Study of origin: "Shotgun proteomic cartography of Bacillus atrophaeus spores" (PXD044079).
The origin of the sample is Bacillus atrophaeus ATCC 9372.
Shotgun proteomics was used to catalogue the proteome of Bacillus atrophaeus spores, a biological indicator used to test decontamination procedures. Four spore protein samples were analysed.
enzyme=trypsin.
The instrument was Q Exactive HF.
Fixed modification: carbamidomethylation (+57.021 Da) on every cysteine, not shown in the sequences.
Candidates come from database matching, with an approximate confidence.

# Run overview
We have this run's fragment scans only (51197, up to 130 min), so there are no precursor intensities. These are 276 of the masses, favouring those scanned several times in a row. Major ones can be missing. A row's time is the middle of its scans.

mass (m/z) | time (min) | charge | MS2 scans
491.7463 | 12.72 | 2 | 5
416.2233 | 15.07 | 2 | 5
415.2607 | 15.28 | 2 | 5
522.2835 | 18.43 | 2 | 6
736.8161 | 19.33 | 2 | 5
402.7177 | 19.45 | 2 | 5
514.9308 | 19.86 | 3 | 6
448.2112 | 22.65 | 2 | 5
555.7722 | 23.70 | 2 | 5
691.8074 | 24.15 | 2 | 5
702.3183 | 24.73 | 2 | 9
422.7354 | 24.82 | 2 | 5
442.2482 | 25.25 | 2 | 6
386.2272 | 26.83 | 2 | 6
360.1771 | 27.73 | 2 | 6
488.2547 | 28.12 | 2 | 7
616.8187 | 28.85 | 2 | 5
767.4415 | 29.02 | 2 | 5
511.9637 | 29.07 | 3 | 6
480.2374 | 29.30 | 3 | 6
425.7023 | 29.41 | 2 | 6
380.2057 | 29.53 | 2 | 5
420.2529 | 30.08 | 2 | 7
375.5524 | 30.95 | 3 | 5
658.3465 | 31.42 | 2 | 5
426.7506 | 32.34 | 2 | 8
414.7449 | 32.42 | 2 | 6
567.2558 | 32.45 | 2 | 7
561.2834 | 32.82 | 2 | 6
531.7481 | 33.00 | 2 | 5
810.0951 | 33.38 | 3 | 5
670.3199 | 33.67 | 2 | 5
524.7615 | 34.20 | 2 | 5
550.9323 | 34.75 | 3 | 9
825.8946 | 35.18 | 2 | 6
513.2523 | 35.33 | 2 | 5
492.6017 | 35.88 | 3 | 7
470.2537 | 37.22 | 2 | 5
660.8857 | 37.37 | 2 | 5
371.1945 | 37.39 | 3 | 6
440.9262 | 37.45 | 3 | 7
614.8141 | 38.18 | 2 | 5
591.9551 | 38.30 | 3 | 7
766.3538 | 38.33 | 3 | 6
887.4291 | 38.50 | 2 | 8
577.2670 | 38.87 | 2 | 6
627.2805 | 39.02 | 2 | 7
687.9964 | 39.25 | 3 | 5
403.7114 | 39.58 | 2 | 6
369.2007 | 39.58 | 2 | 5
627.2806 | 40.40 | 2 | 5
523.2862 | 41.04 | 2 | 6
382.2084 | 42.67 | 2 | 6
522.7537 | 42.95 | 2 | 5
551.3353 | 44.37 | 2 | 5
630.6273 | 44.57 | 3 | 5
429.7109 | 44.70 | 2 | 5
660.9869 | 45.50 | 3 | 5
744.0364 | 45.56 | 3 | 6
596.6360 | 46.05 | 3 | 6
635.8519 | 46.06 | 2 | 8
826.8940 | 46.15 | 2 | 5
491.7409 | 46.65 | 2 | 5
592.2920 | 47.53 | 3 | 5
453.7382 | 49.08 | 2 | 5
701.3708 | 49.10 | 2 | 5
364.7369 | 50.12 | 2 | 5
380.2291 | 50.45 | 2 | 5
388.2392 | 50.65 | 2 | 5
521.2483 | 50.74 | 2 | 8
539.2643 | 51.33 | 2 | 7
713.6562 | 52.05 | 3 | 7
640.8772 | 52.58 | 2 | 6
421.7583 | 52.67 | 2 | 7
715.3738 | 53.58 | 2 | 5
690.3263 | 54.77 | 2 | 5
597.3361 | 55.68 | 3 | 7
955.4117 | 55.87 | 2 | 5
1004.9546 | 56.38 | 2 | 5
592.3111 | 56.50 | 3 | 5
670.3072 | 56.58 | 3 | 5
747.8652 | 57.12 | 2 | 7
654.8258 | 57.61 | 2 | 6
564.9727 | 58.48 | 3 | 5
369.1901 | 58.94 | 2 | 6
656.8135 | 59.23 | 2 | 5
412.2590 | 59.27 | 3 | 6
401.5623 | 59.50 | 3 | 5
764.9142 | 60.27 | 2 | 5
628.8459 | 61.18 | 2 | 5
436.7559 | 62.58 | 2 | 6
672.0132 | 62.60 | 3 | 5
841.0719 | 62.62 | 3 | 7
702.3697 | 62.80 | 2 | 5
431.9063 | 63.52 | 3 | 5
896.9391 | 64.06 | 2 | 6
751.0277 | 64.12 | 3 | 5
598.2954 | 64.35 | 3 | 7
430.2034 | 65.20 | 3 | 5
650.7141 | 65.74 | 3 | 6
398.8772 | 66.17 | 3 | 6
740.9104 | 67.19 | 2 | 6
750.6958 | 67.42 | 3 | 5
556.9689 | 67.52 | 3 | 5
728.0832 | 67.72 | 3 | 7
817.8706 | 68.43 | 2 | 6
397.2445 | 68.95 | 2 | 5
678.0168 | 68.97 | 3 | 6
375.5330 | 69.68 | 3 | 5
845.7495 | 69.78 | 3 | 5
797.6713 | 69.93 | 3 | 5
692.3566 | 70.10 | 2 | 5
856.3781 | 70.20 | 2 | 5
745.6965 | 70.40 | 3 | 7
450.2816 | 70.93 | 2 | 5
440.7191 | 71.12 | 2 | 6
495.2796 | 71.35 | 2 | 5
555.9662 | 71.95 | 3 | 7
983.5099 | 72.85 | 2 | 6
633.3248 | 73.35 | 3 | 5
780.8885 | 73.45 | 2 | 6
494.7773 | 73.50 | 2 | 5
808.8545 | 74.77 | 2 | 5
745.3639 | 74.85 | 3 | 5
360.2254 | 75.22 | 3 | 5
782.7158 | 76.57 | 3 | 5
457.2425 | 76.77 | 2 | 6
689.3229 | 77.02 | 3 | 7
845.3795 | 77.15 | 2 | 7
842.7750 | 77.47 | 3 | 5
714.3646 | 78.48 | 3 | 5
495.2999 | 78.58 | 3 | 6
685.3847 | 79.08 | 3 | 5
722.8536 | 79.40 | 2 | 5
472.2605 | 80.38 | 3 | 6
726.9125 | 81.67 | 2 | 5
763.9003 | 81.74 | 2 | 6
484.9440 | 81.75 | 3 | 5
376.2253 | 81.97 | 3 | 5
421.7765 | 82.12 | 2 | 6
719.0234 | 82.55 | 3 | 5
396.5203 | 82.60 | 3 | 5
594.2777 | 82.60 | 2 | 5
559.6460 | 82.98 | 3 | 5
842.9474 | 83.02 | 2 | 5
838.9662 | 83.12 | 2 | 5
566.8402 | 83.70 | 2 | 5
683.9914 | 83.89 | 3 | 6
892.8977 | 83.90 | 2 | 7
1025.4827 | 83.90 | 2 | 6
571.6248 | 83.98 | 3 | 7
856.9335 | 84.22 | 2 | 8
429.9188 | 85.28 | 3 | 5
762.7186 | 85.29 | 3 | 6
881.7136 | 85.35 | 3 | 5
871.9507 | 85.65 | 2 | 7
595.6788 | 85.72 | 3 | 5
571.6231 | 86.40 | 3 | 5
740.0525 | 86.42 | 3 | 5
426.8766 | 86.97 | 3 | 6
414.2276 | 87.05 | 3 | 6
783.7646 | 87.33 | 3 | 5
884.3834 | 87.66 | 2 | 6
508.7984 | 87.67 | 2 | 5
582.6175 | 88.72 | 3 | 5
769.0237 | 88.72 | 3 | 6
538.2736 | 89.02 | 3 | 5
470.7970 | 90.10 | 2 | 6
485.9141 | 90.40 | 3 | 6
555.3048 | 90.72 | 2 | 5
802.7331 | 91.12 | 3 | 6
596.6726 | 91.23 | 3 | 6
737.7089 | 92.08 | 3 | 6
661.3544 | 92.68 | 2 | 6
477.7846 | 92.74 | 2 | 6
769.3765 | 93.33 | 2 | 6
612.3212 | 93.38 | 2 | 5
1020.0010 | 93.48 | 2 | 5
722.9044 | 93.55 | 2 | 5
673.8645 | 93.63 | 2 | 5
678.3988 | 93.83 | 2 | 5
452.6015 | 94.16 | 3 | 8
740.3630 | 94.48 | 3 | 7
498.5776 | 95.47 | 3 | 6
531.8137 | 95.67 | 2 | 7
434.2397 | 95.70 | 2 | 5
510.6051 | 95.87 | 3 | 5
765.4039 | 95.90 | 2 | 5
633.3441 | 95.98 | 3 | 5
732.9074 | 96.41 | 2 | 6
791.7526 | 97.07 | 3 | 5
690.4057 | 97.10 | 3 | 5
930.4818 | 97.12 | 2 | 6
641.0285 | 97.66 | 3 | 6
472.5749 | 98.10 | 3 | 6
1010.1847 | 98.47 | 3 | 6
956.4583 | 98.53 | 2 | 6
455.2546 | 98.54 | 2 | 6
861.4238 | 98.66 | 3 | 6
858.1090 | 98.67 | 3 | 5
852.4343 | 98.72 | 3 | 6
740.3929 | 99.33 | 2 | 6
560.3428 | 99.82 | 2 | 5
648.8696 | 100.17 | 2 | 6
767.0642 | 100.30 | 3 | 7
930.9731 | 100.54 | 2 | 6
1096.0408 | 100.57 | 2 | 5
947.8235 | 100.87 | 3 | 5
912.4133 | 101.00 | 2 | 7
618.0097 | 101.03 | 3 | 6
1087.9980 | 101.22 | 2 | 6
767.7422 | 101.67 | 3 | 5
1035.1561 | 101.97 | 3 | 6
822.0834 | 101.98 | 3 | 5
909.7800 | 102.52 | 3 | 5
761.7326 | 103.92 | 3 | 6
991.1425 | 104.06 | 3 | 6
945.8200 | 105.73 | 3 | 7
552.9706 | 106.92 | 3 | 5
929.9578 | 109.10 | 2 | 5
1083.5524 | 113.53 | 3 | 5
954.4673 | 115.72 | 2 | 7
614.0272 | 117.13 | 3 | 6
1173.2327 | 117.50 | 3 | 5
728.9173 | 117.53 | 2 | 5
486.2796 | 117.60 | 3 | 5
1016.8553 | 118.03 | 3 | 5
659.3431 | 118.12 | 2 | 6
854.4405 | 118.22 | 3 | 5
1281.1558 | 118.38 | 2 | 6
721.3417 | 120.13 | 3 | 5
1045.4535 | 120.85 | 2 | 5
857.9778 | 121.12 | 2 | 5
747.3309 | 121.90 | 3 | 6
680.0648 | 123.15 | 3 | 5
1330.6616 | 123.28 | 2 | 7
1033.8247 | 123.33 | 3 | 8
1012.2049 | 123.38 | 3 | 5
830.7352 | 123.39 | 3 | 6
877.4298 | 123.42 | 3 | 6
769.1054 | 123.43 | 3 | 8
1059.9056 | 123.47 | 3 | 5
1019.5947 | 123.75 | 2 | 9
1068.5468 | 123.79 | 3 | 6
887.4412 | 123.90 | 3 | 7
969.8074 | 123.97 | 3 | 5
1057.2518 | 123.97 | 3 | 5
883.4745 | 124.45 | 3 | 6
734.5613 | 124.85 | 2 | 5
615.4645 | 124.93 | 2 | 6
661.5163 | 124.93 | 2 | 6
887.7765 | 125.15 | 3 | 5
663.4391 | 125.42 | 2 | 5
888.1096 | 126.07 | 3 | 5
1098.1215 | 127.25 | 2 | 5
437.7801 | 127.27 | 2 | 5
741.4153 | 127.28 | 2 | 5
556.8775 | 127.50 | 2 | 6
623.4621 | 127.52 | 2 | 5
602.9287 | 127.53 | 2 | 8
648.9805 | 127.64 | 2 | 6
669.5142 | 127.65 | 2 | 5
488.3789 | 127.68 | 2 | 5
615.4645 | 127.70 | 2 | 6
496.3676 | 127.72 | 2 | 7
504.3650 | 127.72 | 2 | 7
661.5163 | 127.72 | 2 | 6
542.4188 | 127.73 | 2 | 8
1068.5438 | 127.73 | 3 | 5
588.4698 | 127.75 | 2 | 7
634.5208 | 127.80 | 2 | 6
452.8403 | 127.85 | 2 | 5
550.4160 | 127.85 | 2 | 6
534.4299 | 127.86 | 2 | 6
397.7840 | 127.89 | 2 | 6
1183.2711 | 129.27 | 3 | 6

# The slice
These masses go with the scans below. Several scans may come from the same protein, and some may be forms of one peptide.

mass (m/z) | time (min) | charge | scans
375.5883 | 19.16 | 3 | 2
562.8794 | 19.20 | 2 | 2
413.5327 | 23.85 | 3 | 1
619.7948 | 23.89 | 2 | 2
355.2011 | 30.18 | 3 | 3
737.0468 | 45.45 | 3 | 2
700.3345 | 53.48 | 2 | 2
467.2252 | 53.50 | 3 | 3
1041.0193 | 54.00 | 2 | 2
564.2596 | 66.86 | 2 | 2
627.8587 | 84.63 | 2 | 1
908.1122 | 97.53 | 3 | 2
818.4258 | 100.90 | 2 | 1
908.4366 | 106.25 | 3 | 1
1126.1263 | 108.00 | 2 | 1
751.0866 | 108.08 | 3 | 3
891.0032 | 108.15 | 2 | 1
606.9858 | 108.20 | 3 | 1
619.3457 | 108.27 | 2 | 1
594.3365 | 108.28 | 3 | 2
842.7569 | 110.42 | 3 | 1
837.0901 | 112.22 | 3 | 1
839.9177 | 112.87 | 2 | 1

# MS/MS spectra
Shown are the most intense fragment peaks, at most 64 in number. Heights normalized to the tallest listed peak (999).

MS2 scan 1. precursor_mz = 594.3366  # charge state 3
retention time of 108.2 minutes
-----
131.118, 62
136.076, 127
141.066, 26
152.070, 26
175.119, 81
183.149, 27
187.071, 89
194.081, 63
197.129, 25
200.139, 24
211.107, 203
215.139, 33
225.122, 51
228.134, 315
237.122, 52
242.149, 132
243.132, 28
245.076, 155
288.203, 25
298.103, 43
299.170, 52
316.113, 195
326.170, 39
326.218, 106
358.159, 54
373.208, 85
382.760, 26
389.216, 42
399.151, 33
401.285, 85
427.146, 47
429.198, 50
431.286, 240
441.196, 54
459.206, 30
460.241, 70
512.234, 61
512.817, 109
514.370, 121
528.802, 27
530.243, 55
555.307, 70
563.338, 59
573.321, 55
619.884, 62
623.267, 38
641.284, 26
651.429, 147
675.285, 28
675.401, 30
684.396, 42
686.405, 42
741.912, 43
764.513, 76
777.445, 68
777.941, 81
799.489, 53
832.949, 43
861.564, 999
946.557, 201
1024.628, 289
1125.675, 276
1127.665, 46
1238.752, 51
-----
Best hit: VQADELTYPLHIIIR
ID confidence: 99%
Other possibilities: none in contention
Source protein: Metal-dependent carboxypeptidase (BATR1942_08895, A0ABN3ZD92)
Matched peaks: 861.56 [y7], 228.13 [b2], 1024.63 [y8], 1125.68 [y9], 431.29 [y7^2], 211.11 [b2-17], 316.11 [internal ADE], 245.08 [internal DE], 651.43 [y5], 136.08 [imm(Y)], 514.37 [y4], 512.82 [y8^2], 326.22 [y5^2], 187.07 [internal AD], 401.29 [y3], 175.12 [y1], 764.51 [y6], 619.88 [y10^2], 563.34 [y9^2], 358.16 [internal DEL], 299.17 [b3], 225.12 [internal EL-18], 1238.75 [y10], 429.20 [internal ADEL], 832.95 [y14-17^2], 298.10 [internal ADE-18], 741.91 [y12^2], 215.14 [internal LT], 675.40 [y11-18^2], 459.21 [internal DELT], 243.13 [internal EL], 382.76 [y6^2], 288.20 [y2], 197.13 [internal LT-18], 200.14 [a2]

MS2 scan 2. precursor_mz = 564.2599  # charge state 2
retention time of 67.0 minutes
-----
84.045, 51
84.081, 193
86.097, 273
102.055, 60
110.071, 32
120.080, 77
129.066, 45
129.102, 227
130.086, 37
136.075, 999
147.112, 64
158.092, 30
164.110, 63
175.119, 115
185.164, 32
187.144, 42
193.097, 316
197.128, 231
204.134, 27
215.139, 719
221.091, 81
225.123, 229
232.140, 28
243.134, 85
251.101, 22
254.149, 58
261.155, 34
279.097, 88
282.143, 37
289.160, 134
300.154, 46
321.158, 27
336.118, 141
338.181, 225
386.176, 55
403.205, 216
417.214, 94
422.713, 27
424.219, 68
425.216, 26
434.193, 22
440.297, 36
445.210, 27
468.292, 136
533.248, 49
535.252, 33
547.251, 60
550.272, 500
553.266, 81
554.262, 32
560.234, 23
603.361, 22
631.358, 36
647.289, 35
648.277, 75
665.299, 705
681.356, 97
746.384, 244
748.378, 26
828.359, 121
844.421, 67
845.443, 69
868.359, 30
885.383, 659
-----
Best hit: ELGYDFNGGR
ID confidence: 99%
Other possibilities: none in contention
Source protein: Metal-dependent carboxypeptidase (BATR1942_08895, A0ABN3ZD92)
Matched peaks: 136.08 [imm(Y)], 215.14 [a2], 665.30 [y6], 885.38 [y8], 550.27 [y5], 193.10 [internal GY-28], 86.10 [imm(L/I)], 225.12 [b2-18], 403.21 [y4], 336.12 [internal GYD], 289.16 [y3], 828.36 [y7], 175.12 [y1], 279.10 [internal YD], 243.13 [b2], 221.09 [internal GY], 120.08 [imm(F)], 648.28 [y6-17], 102.06 [a1], 386.18 [y4-17], 84.05 [imm(E-18)], 533.25 [y5-17], 300.15 [b3], 282.14 [b3-18], 647.29 [y6-18], 158.09 [y1-17], 868.36 [y8-17], 232.14 [y2], 445.21 [b4-18], 560.23 [b5-18], 251.10 [internal YD-28], 434.19 [y8-18^2]

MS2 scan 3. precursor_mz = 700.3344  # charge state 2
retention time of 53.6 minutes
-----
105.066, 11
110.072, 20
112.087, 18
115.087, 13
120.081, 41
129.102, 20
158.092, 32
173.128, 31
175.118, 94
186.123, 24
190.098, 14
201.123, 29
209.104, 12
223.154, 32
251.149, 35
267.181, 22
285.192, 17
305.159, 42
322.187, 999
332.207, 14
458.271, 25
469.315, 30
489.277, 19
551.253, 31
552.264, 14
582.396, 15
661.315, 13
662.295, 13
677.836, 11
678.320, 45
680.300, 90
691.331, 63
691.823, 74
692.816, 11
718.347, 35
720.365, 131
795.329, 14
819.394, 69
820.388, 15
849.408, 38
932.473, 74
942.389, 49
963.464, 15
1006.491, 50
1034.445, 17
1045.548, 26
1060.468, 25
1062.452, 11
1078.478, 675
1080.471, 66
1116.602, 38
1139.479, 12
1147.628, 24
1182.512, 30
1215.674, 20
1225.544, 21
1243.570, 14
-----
Best hit: VTTRFDENDFR
ID confidence: 99%
Other possibilities: none in contention
Source protein: Metal-dependent carboxypeptidase (BATR1942_08895, A0ABN3ZD92)
Matched peaks: 322.19 [y2], 1078.48 [b9], 720.37 [b6], 175.12 [y1], 680.30 [y5], 691.82 [p-17^2], 691.33 [p-18^2], 942.39 [y7], 305.16 [y2-17], 120.08 [imm(F)], 849.41 [b7], 158.09 [y1-17], 551.25 [y4], 173.13 [a2], 1182.51 [y9-17], 201.12 [b2], 1060.47 [b9-18], 458.27 [b4], 1225.54 [b10], 112.09 [imm(R-17)], 795.33 [y6], 662.30 [y5-18]

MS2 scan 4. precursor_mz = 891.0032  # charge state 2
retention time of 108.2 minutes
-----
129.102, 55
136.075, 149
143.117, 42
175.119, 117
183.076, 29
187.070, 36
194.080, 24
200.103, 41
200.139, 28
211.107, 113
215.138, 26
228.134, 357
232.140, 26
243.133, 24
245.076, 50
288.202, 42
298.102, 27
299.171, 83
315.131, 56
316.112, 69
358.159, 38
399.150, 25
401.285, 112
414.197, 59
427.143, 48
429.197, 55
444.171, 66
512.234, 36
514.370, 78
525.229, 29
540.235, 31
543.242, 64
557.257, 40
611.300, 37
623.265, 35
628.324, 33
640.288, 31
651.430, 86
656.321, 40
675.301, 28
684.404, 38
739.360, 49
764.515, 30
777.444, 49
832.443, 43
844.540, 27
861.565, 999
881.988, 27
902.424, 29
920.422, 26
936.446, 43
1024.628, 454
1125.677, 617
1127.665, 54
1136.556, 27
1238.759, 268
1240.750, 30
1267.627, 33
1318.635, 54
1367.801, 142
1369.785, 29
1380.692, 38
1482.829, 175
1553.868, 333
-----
Same neutral mass as scan 1, at another charge and at about the same time. Recurring here: that scan's y3, y4, y5, y6, y7, y8, y9 and y10.
Best hit: VQADELTYPLHIIIR
ID confidence: 99%
Other possibilities: none in contention
Source protein: Metal-dependent carboxypeptidase (BATR1942_08895, A0ABN3ZD92)
Matched peaks: 861.57 [y7], 1125.68 [y9], 1024.63 [y8], 228.13 [b2], 1553.87 [y13], 1238.76 [y10], 1482.83 [y12], 136.08 [imm(Y)], 1367.80 [y11], 175.12 [y1], 211.11 [b2-17], 401.29 [y3], 651.43 [y5], 299.17 [b3], 514.37 [y4], 316.11 [internal ADE], 444.17 [internal QADE], 543.24 [b5], 414.20 [b4], 315.13 [internal QAD], 429.20 [internal ADEL], 245.08 [internal DE], 777.44 [y13^2], 739.36 [b7-18], 288.20 [y2], 200.10 [internal QA], 656.32 [b6], 684.40 [y11^2], 358.16 [internal DEL], 187.07 [internal AD], 1267.63 [b11], 628.32 [a6], 764.52 [y6], 902.42 [b8-18], 525.23 [b5-18], 200.14 [a2], 844.54 [y7-17], 298.10 [internal ADE-18], 881.99 [p-18^2], 215.14 [internal LT], 243.13 [internal EL]

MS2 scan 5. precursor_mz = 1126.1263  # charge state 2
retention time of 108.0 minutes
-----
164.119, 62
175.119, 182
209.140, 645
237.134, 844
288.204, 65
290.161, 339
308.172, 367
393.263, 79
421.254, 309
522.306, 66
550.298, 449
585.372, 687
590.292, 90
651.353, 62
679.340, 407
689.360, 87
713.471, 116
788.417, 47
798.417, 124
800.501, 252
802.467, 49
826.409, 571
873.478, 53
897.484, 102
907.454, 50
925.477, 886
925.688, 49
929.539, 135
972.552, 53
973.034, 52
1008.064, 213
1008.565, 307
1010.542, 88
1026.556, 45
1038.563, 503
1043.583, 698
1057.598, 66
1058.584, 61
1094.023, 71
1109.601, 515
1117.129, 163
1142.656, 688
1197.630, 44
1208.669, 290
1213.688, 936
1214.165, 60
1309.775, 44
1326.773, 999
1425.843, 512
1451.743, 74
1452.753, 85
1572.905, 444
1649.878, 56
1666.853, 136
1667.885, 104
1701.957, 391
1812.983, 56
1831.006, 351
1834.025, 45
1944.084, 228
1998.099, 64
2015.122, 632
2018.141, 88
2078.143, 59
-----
Best hit: HVALEEFVLAVNESKPSLIR
ID confidence: 99%
Other possibilities: none in contention
Source protein: Metal-dependent carboxypeptidase (BATR1942_08895, A0ABN3ZD92)
Matched peaks: 1326.77 [y12], 1213.69 [y11], 925.48 [b8], 237.13 [b2], 1043.58 [y9], 1142.66 [y10], 585.37 [y5], 209.14 [a2], 2015.12 [y18], 826.41 [b7], 1109.60 [b10], 1425.84 [y13], 1038.56 [b9], 550.30 [b5], 1572.91 [y14], 679.34 [b6], 1701.96 [y15], 308.17 [b3], 1831.01 [y16], 290.16 [b3-18], 421.25 [b4], 1008.57 [y18^2+i], 1208.67 [b11], 800.50 [y7], 1944.08 [y17], 1008.06 [y18^2], 175.12 [y1], 1117.13 [p-18^2], 929.54 [y8], 798.42 [a7], 713.47 [y6], 897.48 [a8], 1452.75 [b13+i], 393.26 [a4], 1451.74 [b13], 1057.60 [y19^2], 522.31 [a5], 288.20 [y2], 1998.10 [y18-17], 1812.98 [y16-18], 972.55 [y17^2], 1026.56 [y9-17]

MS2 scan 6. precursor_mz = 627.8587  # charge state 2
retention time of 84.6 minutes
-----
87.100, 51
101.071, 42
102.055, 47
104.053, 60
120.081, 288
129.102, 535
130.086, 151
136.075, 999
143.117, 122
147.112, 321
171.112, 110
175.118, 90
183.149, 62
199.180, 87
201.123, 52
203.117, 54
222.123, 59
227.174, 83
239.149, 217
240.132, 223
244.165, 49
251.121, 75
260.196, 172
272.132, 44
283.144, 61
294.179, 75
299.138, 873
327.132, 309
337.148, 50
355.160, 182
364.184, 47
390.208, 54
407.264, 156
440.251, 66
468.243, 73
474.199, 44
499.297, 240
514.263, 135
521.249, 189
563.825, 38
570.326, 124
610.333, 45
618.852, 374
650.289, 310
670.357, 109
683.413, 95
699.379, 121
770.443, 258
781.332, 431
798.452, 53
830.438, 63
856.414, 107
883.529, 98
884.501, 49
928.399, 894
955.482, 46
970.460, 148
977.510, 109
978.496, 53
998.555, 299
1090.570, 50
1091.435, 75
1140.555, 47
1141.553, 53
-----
Best hit: QKDLSLYFLK
ID confidence: 99%
Other possibilities: none in contention
Source protein: Metal-dependent carboxypeptidase (BATR1942_08895, A0ABN3ZD92)
Matched peaks: 136.08 [imm(Y)], 129.10 [y1-18], 618.85 [p-18^2], 147.11 [y1], 998.56 [y8], 120.08 [imm(F)], 770.44 [y6], 240.13 [b2-17], 239.15 [b2-18], 355.16 [b3-17], 260.20 [y2], 407.26 [y3], 130.09 [y1-17], 570.33 [y4], 977.51 [b8-18], 883.53 [y7], 683.41 [y5], 468.24 [b4-17], 830.44 [b7-18], 978.50 [b8-17], 201.12 [internal LS], 364.18 [internal SLY], 101.07 [a1], 563.83 [y9^2]
Likely also present: YYFMEMNTR/2 at m/z 627.77, with 175.12 [y1], 327.13 [b2], 390.21 [y3], 474.20 [b3], 521.25 [y4], 650.29 [y5], 781.33 [y6], 928.40 [y7]

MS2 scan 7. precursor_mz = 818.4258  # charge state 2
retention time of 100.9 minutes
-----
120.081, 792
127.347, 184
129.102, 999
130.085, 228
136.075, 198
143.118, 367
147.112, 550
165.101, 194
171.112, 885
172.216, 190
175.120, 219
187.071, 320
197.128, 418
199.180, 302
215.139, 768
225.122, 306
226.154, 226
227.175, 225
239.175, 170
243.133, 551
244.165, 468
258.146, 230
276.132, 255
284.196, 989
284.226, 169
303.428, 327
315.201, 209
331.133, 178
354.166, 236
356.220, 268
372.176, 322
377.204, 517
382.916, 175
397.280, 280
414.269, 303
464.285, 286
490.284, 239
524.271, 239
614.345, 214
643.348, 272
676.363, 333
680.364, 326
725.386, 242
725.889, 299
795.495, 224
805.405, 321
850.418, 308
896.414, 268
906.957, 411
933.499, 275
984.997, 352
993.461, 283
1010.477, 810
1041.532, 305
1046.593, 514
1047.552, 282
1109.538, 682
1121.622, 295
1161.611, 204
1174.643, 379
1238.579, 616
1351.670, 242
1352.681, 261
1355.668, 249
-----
Best hit: GEFQQIKEWLTEK
ID confidence: 99%
Other possibilities: none in contention
Source protein: Metal-dependent carboxypeptidase (BATR1942_08895, A0ABN3ZD92)
Matched peaks: 129.10 [y1-18], 120.08 [imm(F)], 147.11 [y1], 377.20 [y3], 1046.59 [y8], 1174.64 [y9], 676.36 [y5], 805.41 [y6], 187.07 [b2], 725.89 [y11^2+i], 933.50 [y7], 725.39 [y11^2], 490.28 [y4], 258.15 [y2-18], 130.09 [y1-17]

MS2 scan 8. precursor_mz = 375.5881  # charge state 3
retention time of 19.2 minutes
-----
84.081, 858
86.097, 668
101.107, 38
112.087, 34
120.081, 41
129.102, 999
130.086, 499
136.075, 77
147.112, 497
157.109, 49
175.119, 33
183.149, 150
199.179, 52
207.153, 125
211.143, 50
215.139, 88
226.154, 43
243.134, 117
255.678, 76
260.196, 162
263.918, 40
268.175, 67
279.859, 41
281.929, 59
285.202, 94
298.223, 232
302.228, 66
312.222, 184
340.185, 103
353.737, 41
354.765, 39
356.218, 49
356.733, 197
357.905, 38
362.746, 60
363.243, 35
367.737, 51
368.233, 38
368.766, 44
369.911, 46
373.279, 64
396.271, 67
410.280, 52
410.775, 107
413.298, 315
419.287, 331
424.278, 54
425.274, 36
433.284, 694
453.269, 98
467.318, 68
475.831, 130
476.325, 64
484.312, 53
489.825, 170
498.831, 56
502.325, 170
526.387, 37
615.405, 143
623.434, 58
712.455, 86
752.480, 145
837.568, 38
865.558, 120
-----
Best hit: RKKPLEIIK
ID confidence: 99%
Other possibilities: none in contention
Source protein: Metal-dependent carboxypeptidase (BATR1942_08895, A0ABN3ZD92)
Matched peaks: 129.10 [y1-18], 84.08 [imm(K-17)], 433.28 [b7^2], 86.10 [imm(L/I)], 130.09 [y1-17], 147.11 [y1], 413.30 [b3], 356.73 [y6^2], 312.22 [b5^2], 489.83 [b8^2], 502.33 [y4], 260.20 [y2], 183.15 [internal PL-28], 752.48 [b6], 615.41 [y5], 207.15 [b3^2], 865.56 [b7], 243.13 [internal LE], 340.19 [internal PLE], 453.27 [internal PLEI], 285.20 [b2], 215.14 [internal LE-28], 712.46 [y6], 255.68 [b4^2], 268.18 [b2-17], 396.27 [b3-17], 373.28 [y3], 623.43 [b5], 424.28 [b7-18^2], 484.31 [y4-18], 367.74 [b6-18^2], 211.14 [internal PL], 356.22 [internal LEI], 369.91 [p-17^3], 226.15 [internal KP], 101.11 [imm(K)], 837.57 [a7], 368.23 [b6-17^2], 112.09 [imm(R-17)]

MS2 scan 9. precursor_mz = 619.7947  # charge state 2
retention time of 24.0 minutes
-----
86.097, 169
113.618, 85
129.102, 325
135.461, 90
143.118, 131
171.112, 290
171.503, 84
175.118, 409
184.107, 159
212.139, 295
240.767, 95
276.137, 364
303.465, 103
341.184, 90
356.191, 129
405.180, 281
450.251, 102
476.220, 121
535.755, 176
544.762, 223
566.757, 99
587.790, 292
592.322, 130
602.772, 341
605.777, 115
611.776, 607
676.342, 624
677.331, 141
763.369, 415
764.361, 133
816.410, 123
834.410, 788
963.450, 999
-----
Best hit: M(+15.99)KEASPEQFR
ID confidence: 99%
Other possibilities: none in contention
Source protein: Metal-dependent carboxypeptidase (BATR1942_08895, A0ABN3ZD92)
Matched peaks: 963.45 [y8], 834.41 [y7], 676.34 [y5], 763.37 [y6], 175.12 [y1], 276.14 [b2], 212.14 [b2-64], 405.18 [b3], 816.41 [y7-18], 476.22 [b4], 450.25 [y3], 341.18 [b3-64]

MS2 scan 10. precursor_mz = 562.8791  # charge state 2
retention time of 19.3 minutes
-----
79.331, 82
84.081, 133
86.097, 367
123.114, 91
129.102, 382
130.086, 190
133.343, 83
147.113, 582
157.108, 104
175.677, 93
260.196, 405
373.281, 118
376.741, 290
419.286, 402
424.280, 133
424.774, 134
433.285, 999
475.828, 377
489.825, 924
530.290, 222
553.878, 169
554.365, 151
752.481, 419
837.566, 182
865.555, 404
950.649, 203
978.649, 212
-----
Same neutral mass as scan 8, at another charge and at about the same time. Recurring here: that scan's b6, b7, b7^2, b8^2, y1, y2 and y3.
Best hit: RKKPLEIIK
ID confidence: 90%
Other possibilities: none in contention
Source protein: Metal-dependent carboxypeptidase (BATR1942_08895, A0ABN3ZD92)
Matched peaks: 433.29 [b7^2], 489.83 [b8^2], 147.11 [y1], 752.48 [b6], 260.20 [y2], 865.56 [b7], 129.10 [y1-18], 475.83 [y8-18^2], 86.10 [imm(L/I)], 376.74 [b6^2], 978.65 [b8], 950.65 [y8-18], 130.09 [y1-17], 837.57 [a7], 553.88 [p-18^2], 554.37 [p-17^2], 424.77 [b7-17^2], 424.28 [b7-18^2], 84.08 [imm(K-17)], 373.28 [y3]

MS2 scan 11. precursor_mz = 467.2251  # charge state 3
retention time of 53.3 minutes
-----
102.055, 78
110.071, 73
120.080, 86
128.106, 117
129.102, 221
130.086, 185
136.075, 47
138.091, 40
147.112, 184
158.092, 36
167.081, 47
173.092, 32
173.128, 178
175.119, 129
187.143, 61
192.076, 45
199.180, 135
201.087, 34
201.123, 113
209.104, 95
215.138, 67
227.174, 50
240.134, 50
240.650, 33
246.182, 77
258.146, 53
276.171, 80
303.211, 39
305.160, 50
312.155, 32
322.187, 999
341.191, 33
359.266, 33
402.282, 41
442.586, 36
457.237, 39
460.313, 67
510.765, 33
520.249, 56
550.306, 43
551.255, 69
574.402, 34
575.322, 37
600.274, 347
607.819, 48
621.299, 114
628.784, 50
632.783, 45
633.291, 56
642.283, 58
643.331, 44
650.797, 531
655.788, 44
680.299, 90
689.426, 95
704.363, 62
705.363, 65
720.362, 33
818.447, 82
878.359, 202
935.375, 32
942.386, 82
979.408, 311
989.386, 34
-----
The same neutral mass as scan 3, in a different charge state and at about the same time. Shared peaks include that scan's b2, b6, y1, y2, y4, y5 and y7.
Best hit: VTTRFDENDFR
ID confidence: 99%
Other possibilities: none in contention
Source protein: Metal-dependent carboxypeptidase (BATR1942_08895, A0ABN3ZD92)
Matched peaks: 322.19 [y2], 650.80 [y10^2], 600.27 [y9^2], 173.13 [a2], 175.12 [y1], 201.12 [b2], 680.30 [y5], 120.08 [imm(F)], 942.39 [y7], 102.06 [imm(E)], 551.26 [y4], 642.28 [y10-17^2], 520.25 [internal TRFD], 305.16 [y2-17], 158.09 [y1-17], 720.36 [b6]

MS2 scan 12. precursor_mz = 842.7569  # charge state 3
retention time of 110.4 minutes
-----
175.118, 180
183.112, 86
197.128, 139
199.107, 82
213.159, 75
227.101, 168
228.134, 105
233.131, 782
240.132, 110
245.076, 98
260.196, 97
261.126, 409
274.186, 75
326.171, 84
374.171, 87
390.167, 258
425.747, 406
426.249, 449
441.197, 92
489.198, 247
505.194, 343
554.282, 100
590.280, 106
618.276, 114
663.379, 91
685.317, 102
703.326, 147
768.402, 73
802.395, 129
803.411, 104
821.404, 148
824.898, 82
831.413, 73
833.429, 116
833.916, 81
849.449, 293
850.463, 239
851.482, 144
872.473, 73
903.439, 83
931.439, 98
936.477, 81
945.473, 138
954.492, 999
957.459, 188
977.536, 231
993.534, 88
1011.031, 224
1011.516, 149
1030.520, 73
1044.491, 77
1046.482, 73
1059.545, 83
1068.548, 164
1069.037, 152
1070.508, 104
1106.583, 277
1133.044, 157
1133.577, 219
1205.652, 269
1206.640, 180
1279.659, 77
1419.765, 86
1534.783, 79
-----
Best hit: M(+15.99)LEDLPEFDTLVEKGEFQQIK selected as M+1
ID confidence: 99%
Other possibilities: none in contention
Source protein: Metal-dependent carboxypeptidase (BATR1942_08895, A0ABN3ZD92)
Matched peaks: 954.49 [y16^2], 233.13 [a2], 261.13 [b2], 505.19 [b4], 849.45 [y7], 1106.58 [y9], 1205.65 [y10], 390.17 [b3], 489.20 [internal PEFD], 977.54 [y8], 1011.03 [y17^2], 227.10 [internal PE], 1068.55 [y18^2], 703.33 [internal PEFDTL], 197.13 [b2-64], 945.47 [y16-18^2], 618.28 [b5], 590.28 [a5], 554.28 [b5-64], 245.08 [internal ED], 260.20 [y2], 441.20 [b4-64], 663.38 [y5], 374.17 [internal PEF], 1419.77 [y12], 326.17 [b3-64], 1059.55 [y18-18^2], 199.11 [internal PE-28], 1534.78 [y13], 213.16 [internal LV]

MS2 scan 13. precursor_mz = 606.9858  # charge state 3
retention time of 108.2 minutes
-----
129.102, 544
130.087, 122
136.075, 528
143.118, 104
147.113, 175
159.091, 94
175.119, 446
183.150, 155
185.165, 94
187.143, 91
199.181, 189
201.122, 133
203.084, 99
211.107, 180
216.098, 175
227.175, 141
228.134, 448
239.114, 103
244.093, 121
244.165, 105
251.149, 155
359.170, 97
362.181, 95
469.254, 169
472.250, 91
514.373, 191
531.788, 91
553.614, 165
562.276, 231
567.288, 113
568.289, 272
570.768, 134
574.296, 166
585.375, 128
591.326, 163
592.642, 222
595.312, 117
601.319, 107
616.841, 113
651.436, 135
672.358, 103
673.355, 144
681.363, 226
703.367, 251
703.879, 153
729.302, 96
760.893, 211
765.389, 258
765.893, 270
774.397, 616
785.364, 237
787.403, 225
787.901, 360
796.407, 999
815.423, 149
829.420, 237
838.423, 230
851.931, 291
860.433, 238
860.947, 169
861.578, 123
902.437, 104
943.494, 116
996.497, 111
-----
Relative to scan 4, the neutral mass is about 37.94 Da heavier. The peaks in common include scan 4's b2, y1, y4, y5 and y7. Shifted by that mass, divided by the ion's charge: scan 4's y11^2 to 703.37, y13^2 to 796.41.
Best hit: VQADELTYPLHIIIR and a calcium ion in place of two protons (+37.947 Da), position not fixed by the fragments
ID confidence: 90%
Other possibilities: none in contention
Source protein: Metal-dependent carboxypeptidase (BATR1942_08895, A0ABN3ZD92)
Matched peaks: 796.41 [y13^2], 136.08 [imm(Y)], 228.13 [b2], 175.12 [y1], 787.90 [y13-17^2], 851.93 [y14-17^2], 703.37 [y11^2], 860.43 [y14^2], 787.40 [y13-18^2], 760.89 [y12^2], 514.37 [y4], 211.11 [b2-17], 651.44 [y5], 861.58 [y7], 601.32 [p-17^3]

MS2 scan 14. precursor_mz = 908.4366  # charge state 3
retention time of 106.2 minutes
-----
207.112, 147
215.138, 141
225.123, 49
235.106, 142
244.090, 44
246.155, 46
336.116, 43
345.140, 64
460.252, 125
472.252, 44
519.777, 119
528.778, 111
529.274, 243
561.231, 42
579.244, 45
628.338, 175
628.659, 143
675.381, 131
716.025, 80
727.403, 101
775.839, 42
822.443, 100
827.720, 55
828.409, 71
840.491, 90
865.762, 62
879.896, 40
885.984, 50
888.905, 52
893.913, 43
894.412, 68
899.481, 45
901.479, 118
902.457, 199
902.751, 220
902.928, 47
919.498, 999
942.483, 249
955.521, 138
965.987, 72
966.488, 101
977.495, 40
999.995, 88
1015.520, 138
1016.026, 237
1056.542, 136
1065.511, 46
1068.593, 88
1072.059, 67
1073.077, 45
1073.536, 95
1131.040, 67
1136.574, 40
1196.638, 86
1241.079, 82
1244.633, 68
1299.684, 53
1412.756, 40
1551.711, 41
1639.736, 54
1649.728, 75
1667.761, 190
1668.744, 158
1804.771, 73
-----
Best hit: ELGYDFN(+0.98)GGRLDETVHPFATTINR
ID confidence: 90%
Other possibilities: none in contention
Source protein: Metal-dependent carboxypeptidase (BATR1942_08895, A0ABN3ZD92)
Matched peaks: 919.50 [y8], 942.48 [y17^2], 902.75 [p-17^3], 902.46 [y8-17], 1667.76 [b15], 215.14 [a2], 1056.54 [y9], 675.38 [y6], 460.25 [y8^2], 519.78 [y9-18^2], 901.48 [y8-18], 528.78 [y9^2], 822.44 [y7], 1073.54 [y19^2], 1000.00 [y18^2], 1241.08 [y22^2], 1649.73 [b15-18], 894.41 [b16-17^2], 1131.04 [y20^2], 225.12 [b2-18], 902.93 [b16^2], 336.12 [internal GYD], 893.91 [b16-18^2], 775.84 [b14-18^2]

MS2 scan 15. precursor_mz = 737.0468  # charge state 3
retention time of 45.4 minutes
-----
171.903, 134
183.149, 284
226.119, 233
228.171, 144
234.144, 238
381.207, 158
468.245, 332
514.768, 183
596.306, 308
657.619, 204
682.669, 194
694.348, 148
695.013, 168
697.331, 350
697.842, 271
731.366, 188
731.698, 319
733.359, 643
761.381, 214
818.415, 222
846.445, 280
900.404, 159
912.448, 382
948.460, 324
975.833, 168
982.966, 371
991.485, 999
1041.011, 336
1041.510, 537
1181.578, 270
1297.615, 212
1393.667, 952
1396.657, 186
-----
Best hit: KVSASTNKPDTSFIHQSFSK
ID confidence: 99%
Other possibilities: none in contention
Source protein: Metal-dependent carboxypeptidase (BATR1942_08895, A0ABN3ZD92)
Matched peaks: 991.49 [y18^2], 1393.67 [y12], 733.36 [y6], 1041.51 [y19^2+i], 912.45 [y16^2], 982.97 [y18-17^2], 697.33 [y12^2], 1041.01 [y19^2], 468.25 [y4], 731.70 [p-17^3+i], 596.31 [y5], 846.45 [y7], 1181.58 [y10], 234.14 [y2], 818.42 [y14^2], 761.38 [y13^2], 731.37 [p-17^3], 514.77 [b10^2], 381.21 [y3], 694.35 [y19^3], 228.17 [b2]

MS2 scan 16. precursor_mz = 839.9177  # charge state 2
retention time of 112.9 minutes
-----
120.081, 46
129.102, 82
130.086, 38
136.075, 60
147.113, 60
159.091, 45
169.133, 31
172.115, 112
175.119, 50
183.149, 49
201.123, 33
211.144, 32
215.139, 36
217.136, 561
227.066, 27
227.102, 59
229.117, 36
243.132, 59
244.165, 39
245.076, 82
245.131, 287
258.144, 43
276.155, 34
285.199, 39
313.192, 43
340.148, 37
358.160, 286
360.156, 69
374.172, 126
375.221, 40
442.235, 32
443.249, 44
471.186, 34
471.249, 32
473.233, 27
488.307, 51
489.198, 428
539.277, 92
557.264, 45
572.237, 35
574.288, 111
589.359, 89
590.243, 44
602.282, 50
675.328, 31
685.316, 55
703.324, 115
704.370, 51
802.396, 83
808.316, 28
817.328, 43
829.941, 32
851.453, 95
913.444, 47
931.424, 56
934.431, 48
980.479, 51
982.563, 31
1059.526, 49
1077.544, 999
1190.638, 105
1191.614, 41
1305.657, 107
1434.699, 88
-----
Best hit: MLEDLPEFDTLVEK
ID confidence: 99%
Other possibilities: none in contention
Source protein: Metal-dependent carboxypeptidase (BATR1942_08895, A0ABN3ZD92)
Matched peaks: 1077.54 [y9], 217.14 [a2], 489.20 [b4], 245.13 [b2], 358.16 [internal LED], 374.17 [b3], 703.32 [internal PEFDTL], 574.29 [a5], 1305.66 [y11], 1190.64 [y10], 851.45 [y7], 539.28 [y9^2], 589.36 [y5], 1434.70 [y12], 245.08 [internal ED], 129.10 [y1-18], 147.11 [y1], 243.13 [internal LE], 227.10 [internal PE], 488.31 [y4], 704.37 [y6], 980.48 [y8], 602.28 [b5], 1059.53 [y9-18], 183.15 [internal LP-28], 120.08 [imm(F)], 590.24 [internal PEFDT], 443.25 [internal TLVE], 258.14 [y2-18], 375.22 [y3], 130.09 [y1-17], 340.15 [internal LED-18], 215.14 [internal TL], 229.12 [internal DL], 471.19 [b4-18], 276.16 [y2], 201.12 [internal DL-28], 211.14 [internal LP], 227.07 [internal ED-18]

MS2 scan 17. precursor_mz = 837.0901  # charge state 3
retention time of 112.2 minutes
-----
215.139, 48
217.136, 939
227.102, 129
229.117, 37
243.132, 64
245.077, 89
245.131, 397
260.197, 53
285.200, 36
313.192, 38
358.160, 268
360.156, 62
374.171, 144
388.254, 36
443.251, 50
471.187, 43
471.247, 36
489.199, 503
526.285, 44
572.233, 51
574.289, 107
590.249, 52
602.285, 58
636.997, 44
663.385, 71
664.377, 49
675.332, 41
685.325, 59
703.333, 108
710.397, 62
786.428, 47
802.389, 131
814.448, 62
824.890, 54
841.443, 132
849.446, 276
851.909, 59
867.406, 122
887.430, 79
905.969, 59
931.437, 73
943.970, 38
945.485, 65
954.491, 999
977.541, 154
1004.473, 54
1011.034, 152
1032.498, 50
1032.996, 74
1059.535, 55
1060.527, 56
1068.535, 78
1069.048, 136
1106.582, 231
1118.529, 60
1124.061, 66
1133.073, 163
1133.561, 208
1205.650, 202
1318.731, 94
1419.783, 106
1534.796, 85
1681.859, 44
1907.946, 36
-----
Relative to scan 16, this peptide measures about 830.43 Da heavier. Shared peaks include scan 16's b2, b3, b4 and b5. Shifted by that mass: that scan's y1 to 977.54 (y8 here), y2 to 1106.58 (y9 here), y3 to 1205.65 (y10 here), y4 to 1318.73 (y11 here), y5 to 1419.78 (y12 here).
Best hit: MLEDLPEFDTLVEKGEFQQIK
ID confidence: 99%
Other possibilities: none in contention
Source protein: Metal-dependent carboxypeptidase (BATR1942_08895, A0ABN3ZD92)
Matched peaks: 954.49 [y16^2], 217.14 [a2], 489.20 [b4], 245.13 [b2], 849.45 [y7], 358.16 [internal LED], 1106.58 [y9], 1205.65 [y10], 1133.07 [y19^2], 977.54 [y8], 1011.03 [y17^2], 374.17 [b3], 841.44 [y14^2], 227.10 [internal PE], 703.33 [internal PEFDTL], 574.29 [a5], 1419.78 [y12], 1318.73 [y11], 245.08 [internal ED], 1534.80 [y13], 1068.54 [y18^2], 663.39 [y5], 1124.06 [y19-18^2], 945.49 [y16-18^2], 243.13 [internal LE], 710.40 [y12^2], 905.97 [y15^2], 602.29 [b5], 1059.54 [y18-18^2], 260.20 [y2], 590.25 [internal PEFDT], 443.25 [internal TLVE], 215.14 [internal TL], 1681.86 [y14], 471.19 [b4-18], 229.12 [internal DL], 388.25 [y3], 471.25 [internal LEDL]

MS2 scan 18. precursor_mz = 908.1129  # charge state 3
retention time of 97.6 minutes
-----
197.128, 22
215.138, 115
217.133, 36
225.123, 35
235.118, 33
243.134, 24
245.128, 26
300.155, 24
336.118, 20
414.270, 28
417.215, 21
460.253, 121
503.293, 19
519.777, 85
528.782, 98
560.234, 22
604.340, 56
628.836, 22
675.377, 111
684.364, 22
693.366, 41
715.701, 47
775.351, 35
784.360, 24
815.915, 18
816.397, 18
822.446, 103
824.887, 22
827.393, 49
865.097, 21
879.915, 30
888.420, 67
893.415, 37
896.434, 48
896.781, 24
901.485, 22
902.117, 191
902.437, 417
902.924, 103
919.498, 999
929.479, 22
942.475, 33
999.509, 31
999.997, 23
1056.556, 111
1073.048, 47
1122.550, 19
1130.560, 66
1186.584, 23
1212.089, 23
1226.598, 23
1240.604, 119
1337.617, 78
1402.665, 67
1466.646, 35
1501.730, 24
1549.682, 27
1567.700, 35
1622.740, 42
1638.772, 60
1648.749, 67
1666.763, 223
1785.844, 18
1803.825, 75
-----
Relative to scan 14, the neutral mass is about 0.97 Da lighter. Recurring here: scan 14's y6, y7, y8, y8^2, y9 and y9^2. Shifted by that mass, divided by the ion's charge: scan 14's b15 to 1666.76, y18^2 to 999.51, y19^2 to 1073.05, y20^2 to 1130.56, y22^2 to 1240.60.
Best hit: ELGYDFNGGRLDETVHPFATTINR
ID confidence: 99%
Other possibilities: none in contention
Source protein: Metal-dependent carboxypeptidase (BATR1942_08895, A0ABN3ZD92)
Matched peaks: 919.50 [y8], 902.44 [p-17^3], 1666.76 [b15], 460.25 [y8^2], 1240.60 [y22^2], 215.14 [a2], 675.38 [y6], 1056.56 [y9], 822.45 [y7], 528.78 [y9^2], 519.78 [y9-18^2], 1337.62 [b12], 1803.83 [b16], 1648.75 [b15-18], 1130.56 [y20^2], 1638.77 [a15], 604.34 [y5], 1073.05 [y19^2], 693.37 [y12^2], 893.42 [b16-18^2], 217.13 [internal PF-28], 1567.70 [b14], 775.35 [b14-18^2], 225.12 [b2-18], 1466.65 [b13], 235.12 [internal HP], 999.51 [y18^2], 1549.68 [b14-18], 245.13 [internal PF], 784.36 [b14^2], 243.13 [b2], 300.16 [b3], 1212.09 [y21^2], 560.23 [b5-18], 901.49 [y8-18], 824.89 [b15-18^2], 628.84 [y11^2], 865.10 [y23^3], 417.22 [internal PFAT], 336.12 [internal GYD], 503.29 [y4]

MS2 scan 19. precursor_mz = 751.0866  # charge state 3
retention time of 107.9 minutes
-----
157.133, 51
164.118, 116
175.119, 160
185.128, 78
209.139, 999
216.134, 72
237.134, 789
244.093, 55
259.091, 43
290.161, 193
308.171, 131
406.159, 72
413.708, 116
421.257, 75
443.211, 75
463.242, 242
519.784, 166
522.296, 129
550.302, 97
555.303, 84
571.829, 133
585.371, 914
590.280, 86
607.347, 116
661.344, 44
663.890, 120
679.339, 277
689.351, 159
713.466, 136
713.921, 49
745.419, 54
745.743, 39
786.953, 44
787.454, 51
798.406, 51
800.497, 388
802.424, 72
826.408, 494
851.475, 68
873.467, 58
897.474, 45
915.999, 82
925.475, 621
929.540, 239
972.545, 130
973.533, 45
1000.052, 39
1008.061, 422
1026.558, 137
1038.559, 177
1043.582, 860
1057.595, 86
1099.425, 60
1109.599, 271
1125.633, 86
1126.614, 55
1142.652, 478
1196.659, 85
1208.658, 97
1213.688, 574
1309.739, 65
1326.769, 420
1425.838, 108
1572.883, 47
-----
Same neutral mass as scan 5, in a different charge state and at about the same time. The peaks in common include that scan's y9, y10, y11, y12, y13, y17^2, y18^2 and y19^2.
Best hit: HVALEEFVLAVNESKPSLIR
ID confidence: 99%
Other possibilities: none in contention
Source protein: Metal-dependent carboxypeptidase (BATR1942_08895, A0ABN3ZD92)
Matched peaks: 209.14 [a2], 585.37 [y5], 1043.58 [y9], 237.13 [b2], 925.48 [b8], 1213.69 [y11], 826.41 [b7], 1142.65 [y10], 1008.06 [y18^2], 1326.77 [y12], 800.50 [y7], 679.34 [b6], 1109.60 [b10], 463.24 [b8^2], 929.54 [y8], 290.16 [b3-18], 1038.56 [b9], 519.78 [b9^2], 175.12 [y1], 1026.56 [y9-17], 713.47 [y6], 571.83 [y10^2], 308.17 [b3], 972.55 [y17^2], 522.30 [y9^2], 663.89 [y12^2], 413.71 [b7^2], 607.35 [y11^2], 1425.84 [y13], 550.30 [b5], 1208.66 [b11], 1057.60 [y19^2], 1125.63 [y10-17], 1196.66 [y11-17], 555.30 [b10^2], 916.00 [y16^2], 185.13 [internal AL], 443.21 [internal ALEE], 421.26 [b4], 406.16 [internal EEF], 216.13 [internal SK], 851.48 [y15^2], 1309.74 [y12-17], 873.47 [b16-18^2], 244.09 [internal NE], 157.13 [internal AL-28], 787.45 [y14^2+i], 786.95 [y14^2], 259.09 [internal EE]

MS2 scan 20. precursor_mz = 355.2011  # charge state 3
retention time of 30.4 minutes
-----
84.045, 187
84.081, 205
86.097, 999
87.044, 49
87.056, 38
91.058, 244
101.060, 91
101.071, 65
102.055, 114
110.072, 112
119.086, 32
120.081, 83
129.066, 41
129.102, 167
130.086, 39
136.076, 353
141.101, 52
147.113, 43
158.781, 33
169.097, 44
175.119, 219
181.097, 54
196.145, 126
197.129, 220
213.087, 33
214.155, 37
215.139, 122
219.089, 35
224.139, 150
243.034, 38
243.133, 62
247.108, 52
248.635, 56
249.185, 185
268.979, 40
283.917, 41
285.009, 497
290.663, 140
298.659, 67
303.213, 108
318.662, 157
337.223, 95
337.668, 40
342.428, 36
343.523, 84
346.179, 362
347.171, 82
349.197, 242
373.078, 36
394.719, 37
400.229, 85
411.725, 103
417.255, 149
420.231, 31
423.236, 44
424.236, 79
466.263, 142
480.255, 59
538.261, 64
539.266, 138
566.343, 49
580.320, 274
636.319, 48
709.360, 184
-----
Best hit: QLIEYNKR
ID confidence: 99%
Other possibilities: none in contention
Source protein: Metal-dependent carboxypeptidase (BATR1942_08895, A0ABN3ZD92)
Matched peaks: 86.10 [imm(L/I)], 346.18 [y5-18^2], 136.08 [imm(Y)], 580.32 [y4], 349.20 [p-18^3], 175.12 [y1], 84.08 [imm(K-17)], 84.05 [imm(E-18)], 709.36 [y5], 224.14 [b2-18], 417.26 [y3], 466.26 [b4-18], 290.66 [y4^2], 215.14 [internal IE-28], 102.06 [imm(E)], 303.21 [y2], 411.73 [y6^2], 337.22 [b3-18], 400.23 [y3-17], 101.07 [a1], 243.13 [internal IE], 87.06 [imm(N)], 214.16 [a2]

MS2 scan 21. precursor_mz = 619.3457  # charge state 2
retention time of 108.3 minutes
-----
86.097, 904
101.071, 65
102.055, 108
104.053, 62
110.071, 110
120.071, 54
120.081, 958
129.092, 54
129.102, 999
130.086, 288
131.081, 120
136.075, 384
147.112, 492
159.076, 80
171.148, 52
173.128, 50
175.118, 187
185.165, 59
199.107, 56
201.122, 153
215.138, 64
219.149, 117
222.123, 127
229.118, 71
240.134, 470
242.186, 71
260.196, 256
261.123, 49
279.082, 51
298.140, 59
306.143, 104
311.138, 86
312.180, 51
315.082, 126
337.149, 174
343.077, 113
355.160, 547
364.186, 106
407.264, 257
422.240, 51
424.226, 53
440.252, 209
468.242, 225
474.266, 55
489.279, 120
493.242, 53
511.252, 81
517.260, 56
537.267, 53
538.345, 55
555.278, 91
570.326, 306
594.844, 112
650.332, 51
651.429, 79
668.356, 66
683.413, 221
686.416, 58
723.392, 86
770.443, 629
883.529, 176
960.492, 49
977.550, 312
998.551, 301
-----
Compared with scan 6, this peptide measures about 17.03 Da lighter. The peaks in common include scan 6's y1, y2, y3, y4, y5, y6, y7 and y8.
Best hit: (-17.03)-QKDLSLYFLK
ID confidence: 99%
Other possibilities: none in contention
Source protein: Metal-dependent carboxypeptidase (BATR1942_08895, A0ABN3ZD92)
Matched peaks: 129.10 [y1-18], 120.08 [imm(F)], 86.10 [imm(L/I)], 770.44 [y6], 355.16 [b3], 147.11 [y1], 240.13 [b2], 136.08 [imm(Y)], 570.33 [y4], 998.55 [y8], 130.09 [y1-17], 407.26 [y3], 260.20 [y2], 468.24 [b4], 683.41 [y5], 440.25 [a4], 883.53 [y7], 337.15 [b3-18], 201.12 [internal LS], 222.12 [b2-18], 364.19 [internal SLY], 555.28 [b5], 311.14 [internal YF], 511.25 [internal SLYF], 242.19 [y2-18], 229.12 [internal DL], 668.36 [b6], 101.07 [imm(Q)], 537.27 [b5-18], 173.13 [internal LS-28], 960.49 [b8-18]

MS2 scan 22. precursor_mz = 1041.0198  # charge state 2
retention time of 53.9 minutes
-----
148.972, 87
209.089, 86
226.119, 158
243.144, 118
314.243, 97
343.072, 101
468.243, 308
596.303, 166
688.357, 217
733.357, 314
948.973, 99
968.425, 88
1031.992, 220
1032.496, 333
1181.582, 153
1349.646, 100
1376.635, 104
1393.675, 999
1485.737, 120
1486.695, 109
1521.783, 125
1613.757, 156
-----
Relative to scan 15, this peptide measures about 128.09 Da lighter. Shared peaks include scan 15's y4, y5, y6, y10 and y12.
Best hit: VSASTNKPDTSFIHQSFSK
ID confidence: 90%
Other possibilities: none in contention
Source protein: Metal-dependent carboxypeptidase (BATR1942_08895, A0ABN3ZD92)
Matched peaks: 1393.68 [y12], 1032.50 [p-17^2], 733.36 [y6], 468.24 [y4], 688.36 [b7], 596.30 [y5], 1181.58 [y10], 1521.78 [y13], 1485.74 [b14], 243.14 [internal NK], 1376.64 [y12-17]

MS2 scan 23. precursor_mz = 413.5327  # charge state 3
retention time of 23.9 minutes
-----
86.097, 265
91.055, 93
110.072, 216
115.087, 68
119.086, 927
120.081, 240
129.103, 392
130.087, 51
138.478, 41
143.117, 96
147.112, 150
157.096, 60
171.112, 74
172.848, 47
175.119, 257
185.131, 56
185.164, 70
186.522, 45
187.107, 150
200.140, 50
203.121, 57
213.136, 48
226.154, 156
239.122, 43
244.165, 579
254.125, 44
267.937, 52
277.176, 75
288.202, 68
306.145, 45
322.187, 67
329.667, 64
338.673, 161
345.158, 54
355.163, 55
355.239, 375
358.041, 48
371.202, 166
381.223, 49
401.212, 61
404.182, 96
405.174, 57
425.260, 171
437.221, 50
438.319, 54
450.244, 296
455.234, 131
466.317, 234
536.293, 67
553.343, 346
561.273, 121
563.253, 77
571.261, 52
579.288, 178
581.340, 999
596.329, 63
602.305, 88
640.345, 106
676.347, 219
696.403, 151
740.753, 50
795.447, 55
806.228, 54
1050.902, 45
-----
Same neutral mass as scan 9, in a different charge state and at about the same time. Recurring here: that scan's b3, y1, y3 and y5.
Best hit: M(+15.99)KEASPEQFR
ID confidence: 99%
Other possibilities: none in contention
Source protein: Metal-dependent carboxypeptidase (BATR1942_08895, A0ABN3ZD92)
Matched peaks: 450.24 [y3], 175.12 [y1], 120.08 [imm(F)], 676.35 [y5], 579.29 [y4], 338.67 [y5^2], 561.27 [y4-18], 563.25 [b5], 322.19 [y2], 329.67 [y5-18^2], 405.17 [b3]

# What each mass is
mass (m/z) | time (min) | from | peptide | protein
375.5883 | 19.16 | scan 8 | RKKPLEIIK | Metal-dependent carboxypeptidase (A0ABN3ZD92)
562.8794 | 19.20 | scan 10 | RKKPLEIIK | Metal-dependent carboxypeptidase (A0ABN3ZD92)
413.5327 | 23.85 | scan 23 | M(+15.99)KEASPEQFR | Metal-dependent carboxypeptidase (A0ABN3ZD92)
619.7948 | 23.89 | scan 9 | M(+15.99)KEASPEQFR | Metal-dependent carboxypeptidase (A0ABN3ZD92)
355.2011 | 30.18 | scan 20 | QLIEYNKR | Metal-dependent carboxypeptidase (A0ABN3ZD92)
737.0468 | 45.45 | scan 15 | KVSASTNKPDTSFIHQSFSK | Metal-dependent carboxypeptidase (A0ABN3ZD92)
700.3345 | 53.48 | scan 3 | VTTRFDENDFR | Metal-dependent carboxypeptidase (A0ABN3ZD92)
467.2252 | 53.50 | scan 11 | VTTRFDENDFR | Metal-dependent carboxypeptidase (A0ABN3ZD92)
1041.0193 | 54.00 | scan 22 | VSASTNKPDTSFIHQSFSK | Metal-dependent carboxypeptidase (A0ABN3ZD92)
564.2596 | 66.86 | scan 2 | ELGYDFNGGR | Metal-dependent carboxypeptidase (A0ABN3ZD92)
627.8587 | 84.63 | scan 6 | QKDLSLYFLK | Metal-dependent carboxypeptidase (A0ABN3ZD92)
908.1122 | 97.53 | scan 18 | ELGYDFNGGRLDETVHPFATTINR | Metal-dependent carboxypeptidase (A0ABN3ZD92)
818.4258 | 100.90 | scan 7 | GEFQQIKEWLTEK | Metal-dependent carboxypeptidase (A0ABN3ZD92)
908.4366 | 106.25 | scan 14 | ELGYDFN(+0.98)GGRLDETVHPFATTINR | Metal-dependent carboxypeptidase (A0ABN3ZD92)
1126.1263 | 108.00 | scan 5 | HVALEEFVLAVNESKPSLIR | Metal-dependent carboxypeptidase (A0ABN3ZD92)
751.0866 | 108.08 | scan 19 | HVALEEFVLAVNESKPSLIR | Metal-dependent carboxypeptidase (A0ABN3ZD92)
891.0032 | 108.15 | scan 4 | VQADELTYPLHIIIR | Metal-dependent carboxypeptidase (A0ABN3ZD92)
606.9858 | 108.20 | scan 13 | VQADELTYPLHIIIR + a calcium ion in place of two protons (+37.947 Da) (site open) | Metal-dependent carboxypeptidase (A0ABN3ZD92)
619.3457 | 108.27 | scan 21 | (-17.03)-QKDLSLYFLK | Metal-dependent carboxypeptidase (A0ABN3ZD92)
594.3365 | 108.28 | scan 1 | VQADELTYPLHIIIR | Metal-dependent carboxypeptidase (A0ABN3ZD92)
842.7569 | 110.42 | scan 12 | M(+15.99)LEDLPEFDTLVEKGEFQQIK selected as M+1 | Metal-dependent carboxypeptidase (A0ABN3ZD92)
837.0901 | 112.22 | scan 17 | MLEDLPEFDTLVEKGEFQQIK | Metal-dependent carboxypeptidase (A0ABN3ZD92)
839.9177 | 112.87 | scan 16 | MLEDLPEFDTLVEK | Metal-dependent carboxypeptidase (A0ABN3ZD92)

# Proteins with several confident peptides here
- Scans 1, 2, 3, 4, 5, 6, 7, 8, 9, 10, 11, 12, 13, 14, 15, 16, 17, 18, 19, 20, 21, 22 and 23: 14 peptides of Metal-dependent carboxypeptidase (BATR1942_08895, A0ABN3ZD92). These scans cover residues 135-142, 187-206, 209-242, 247-257, 319-363, 434-460 and 467-475 of its 501 residues.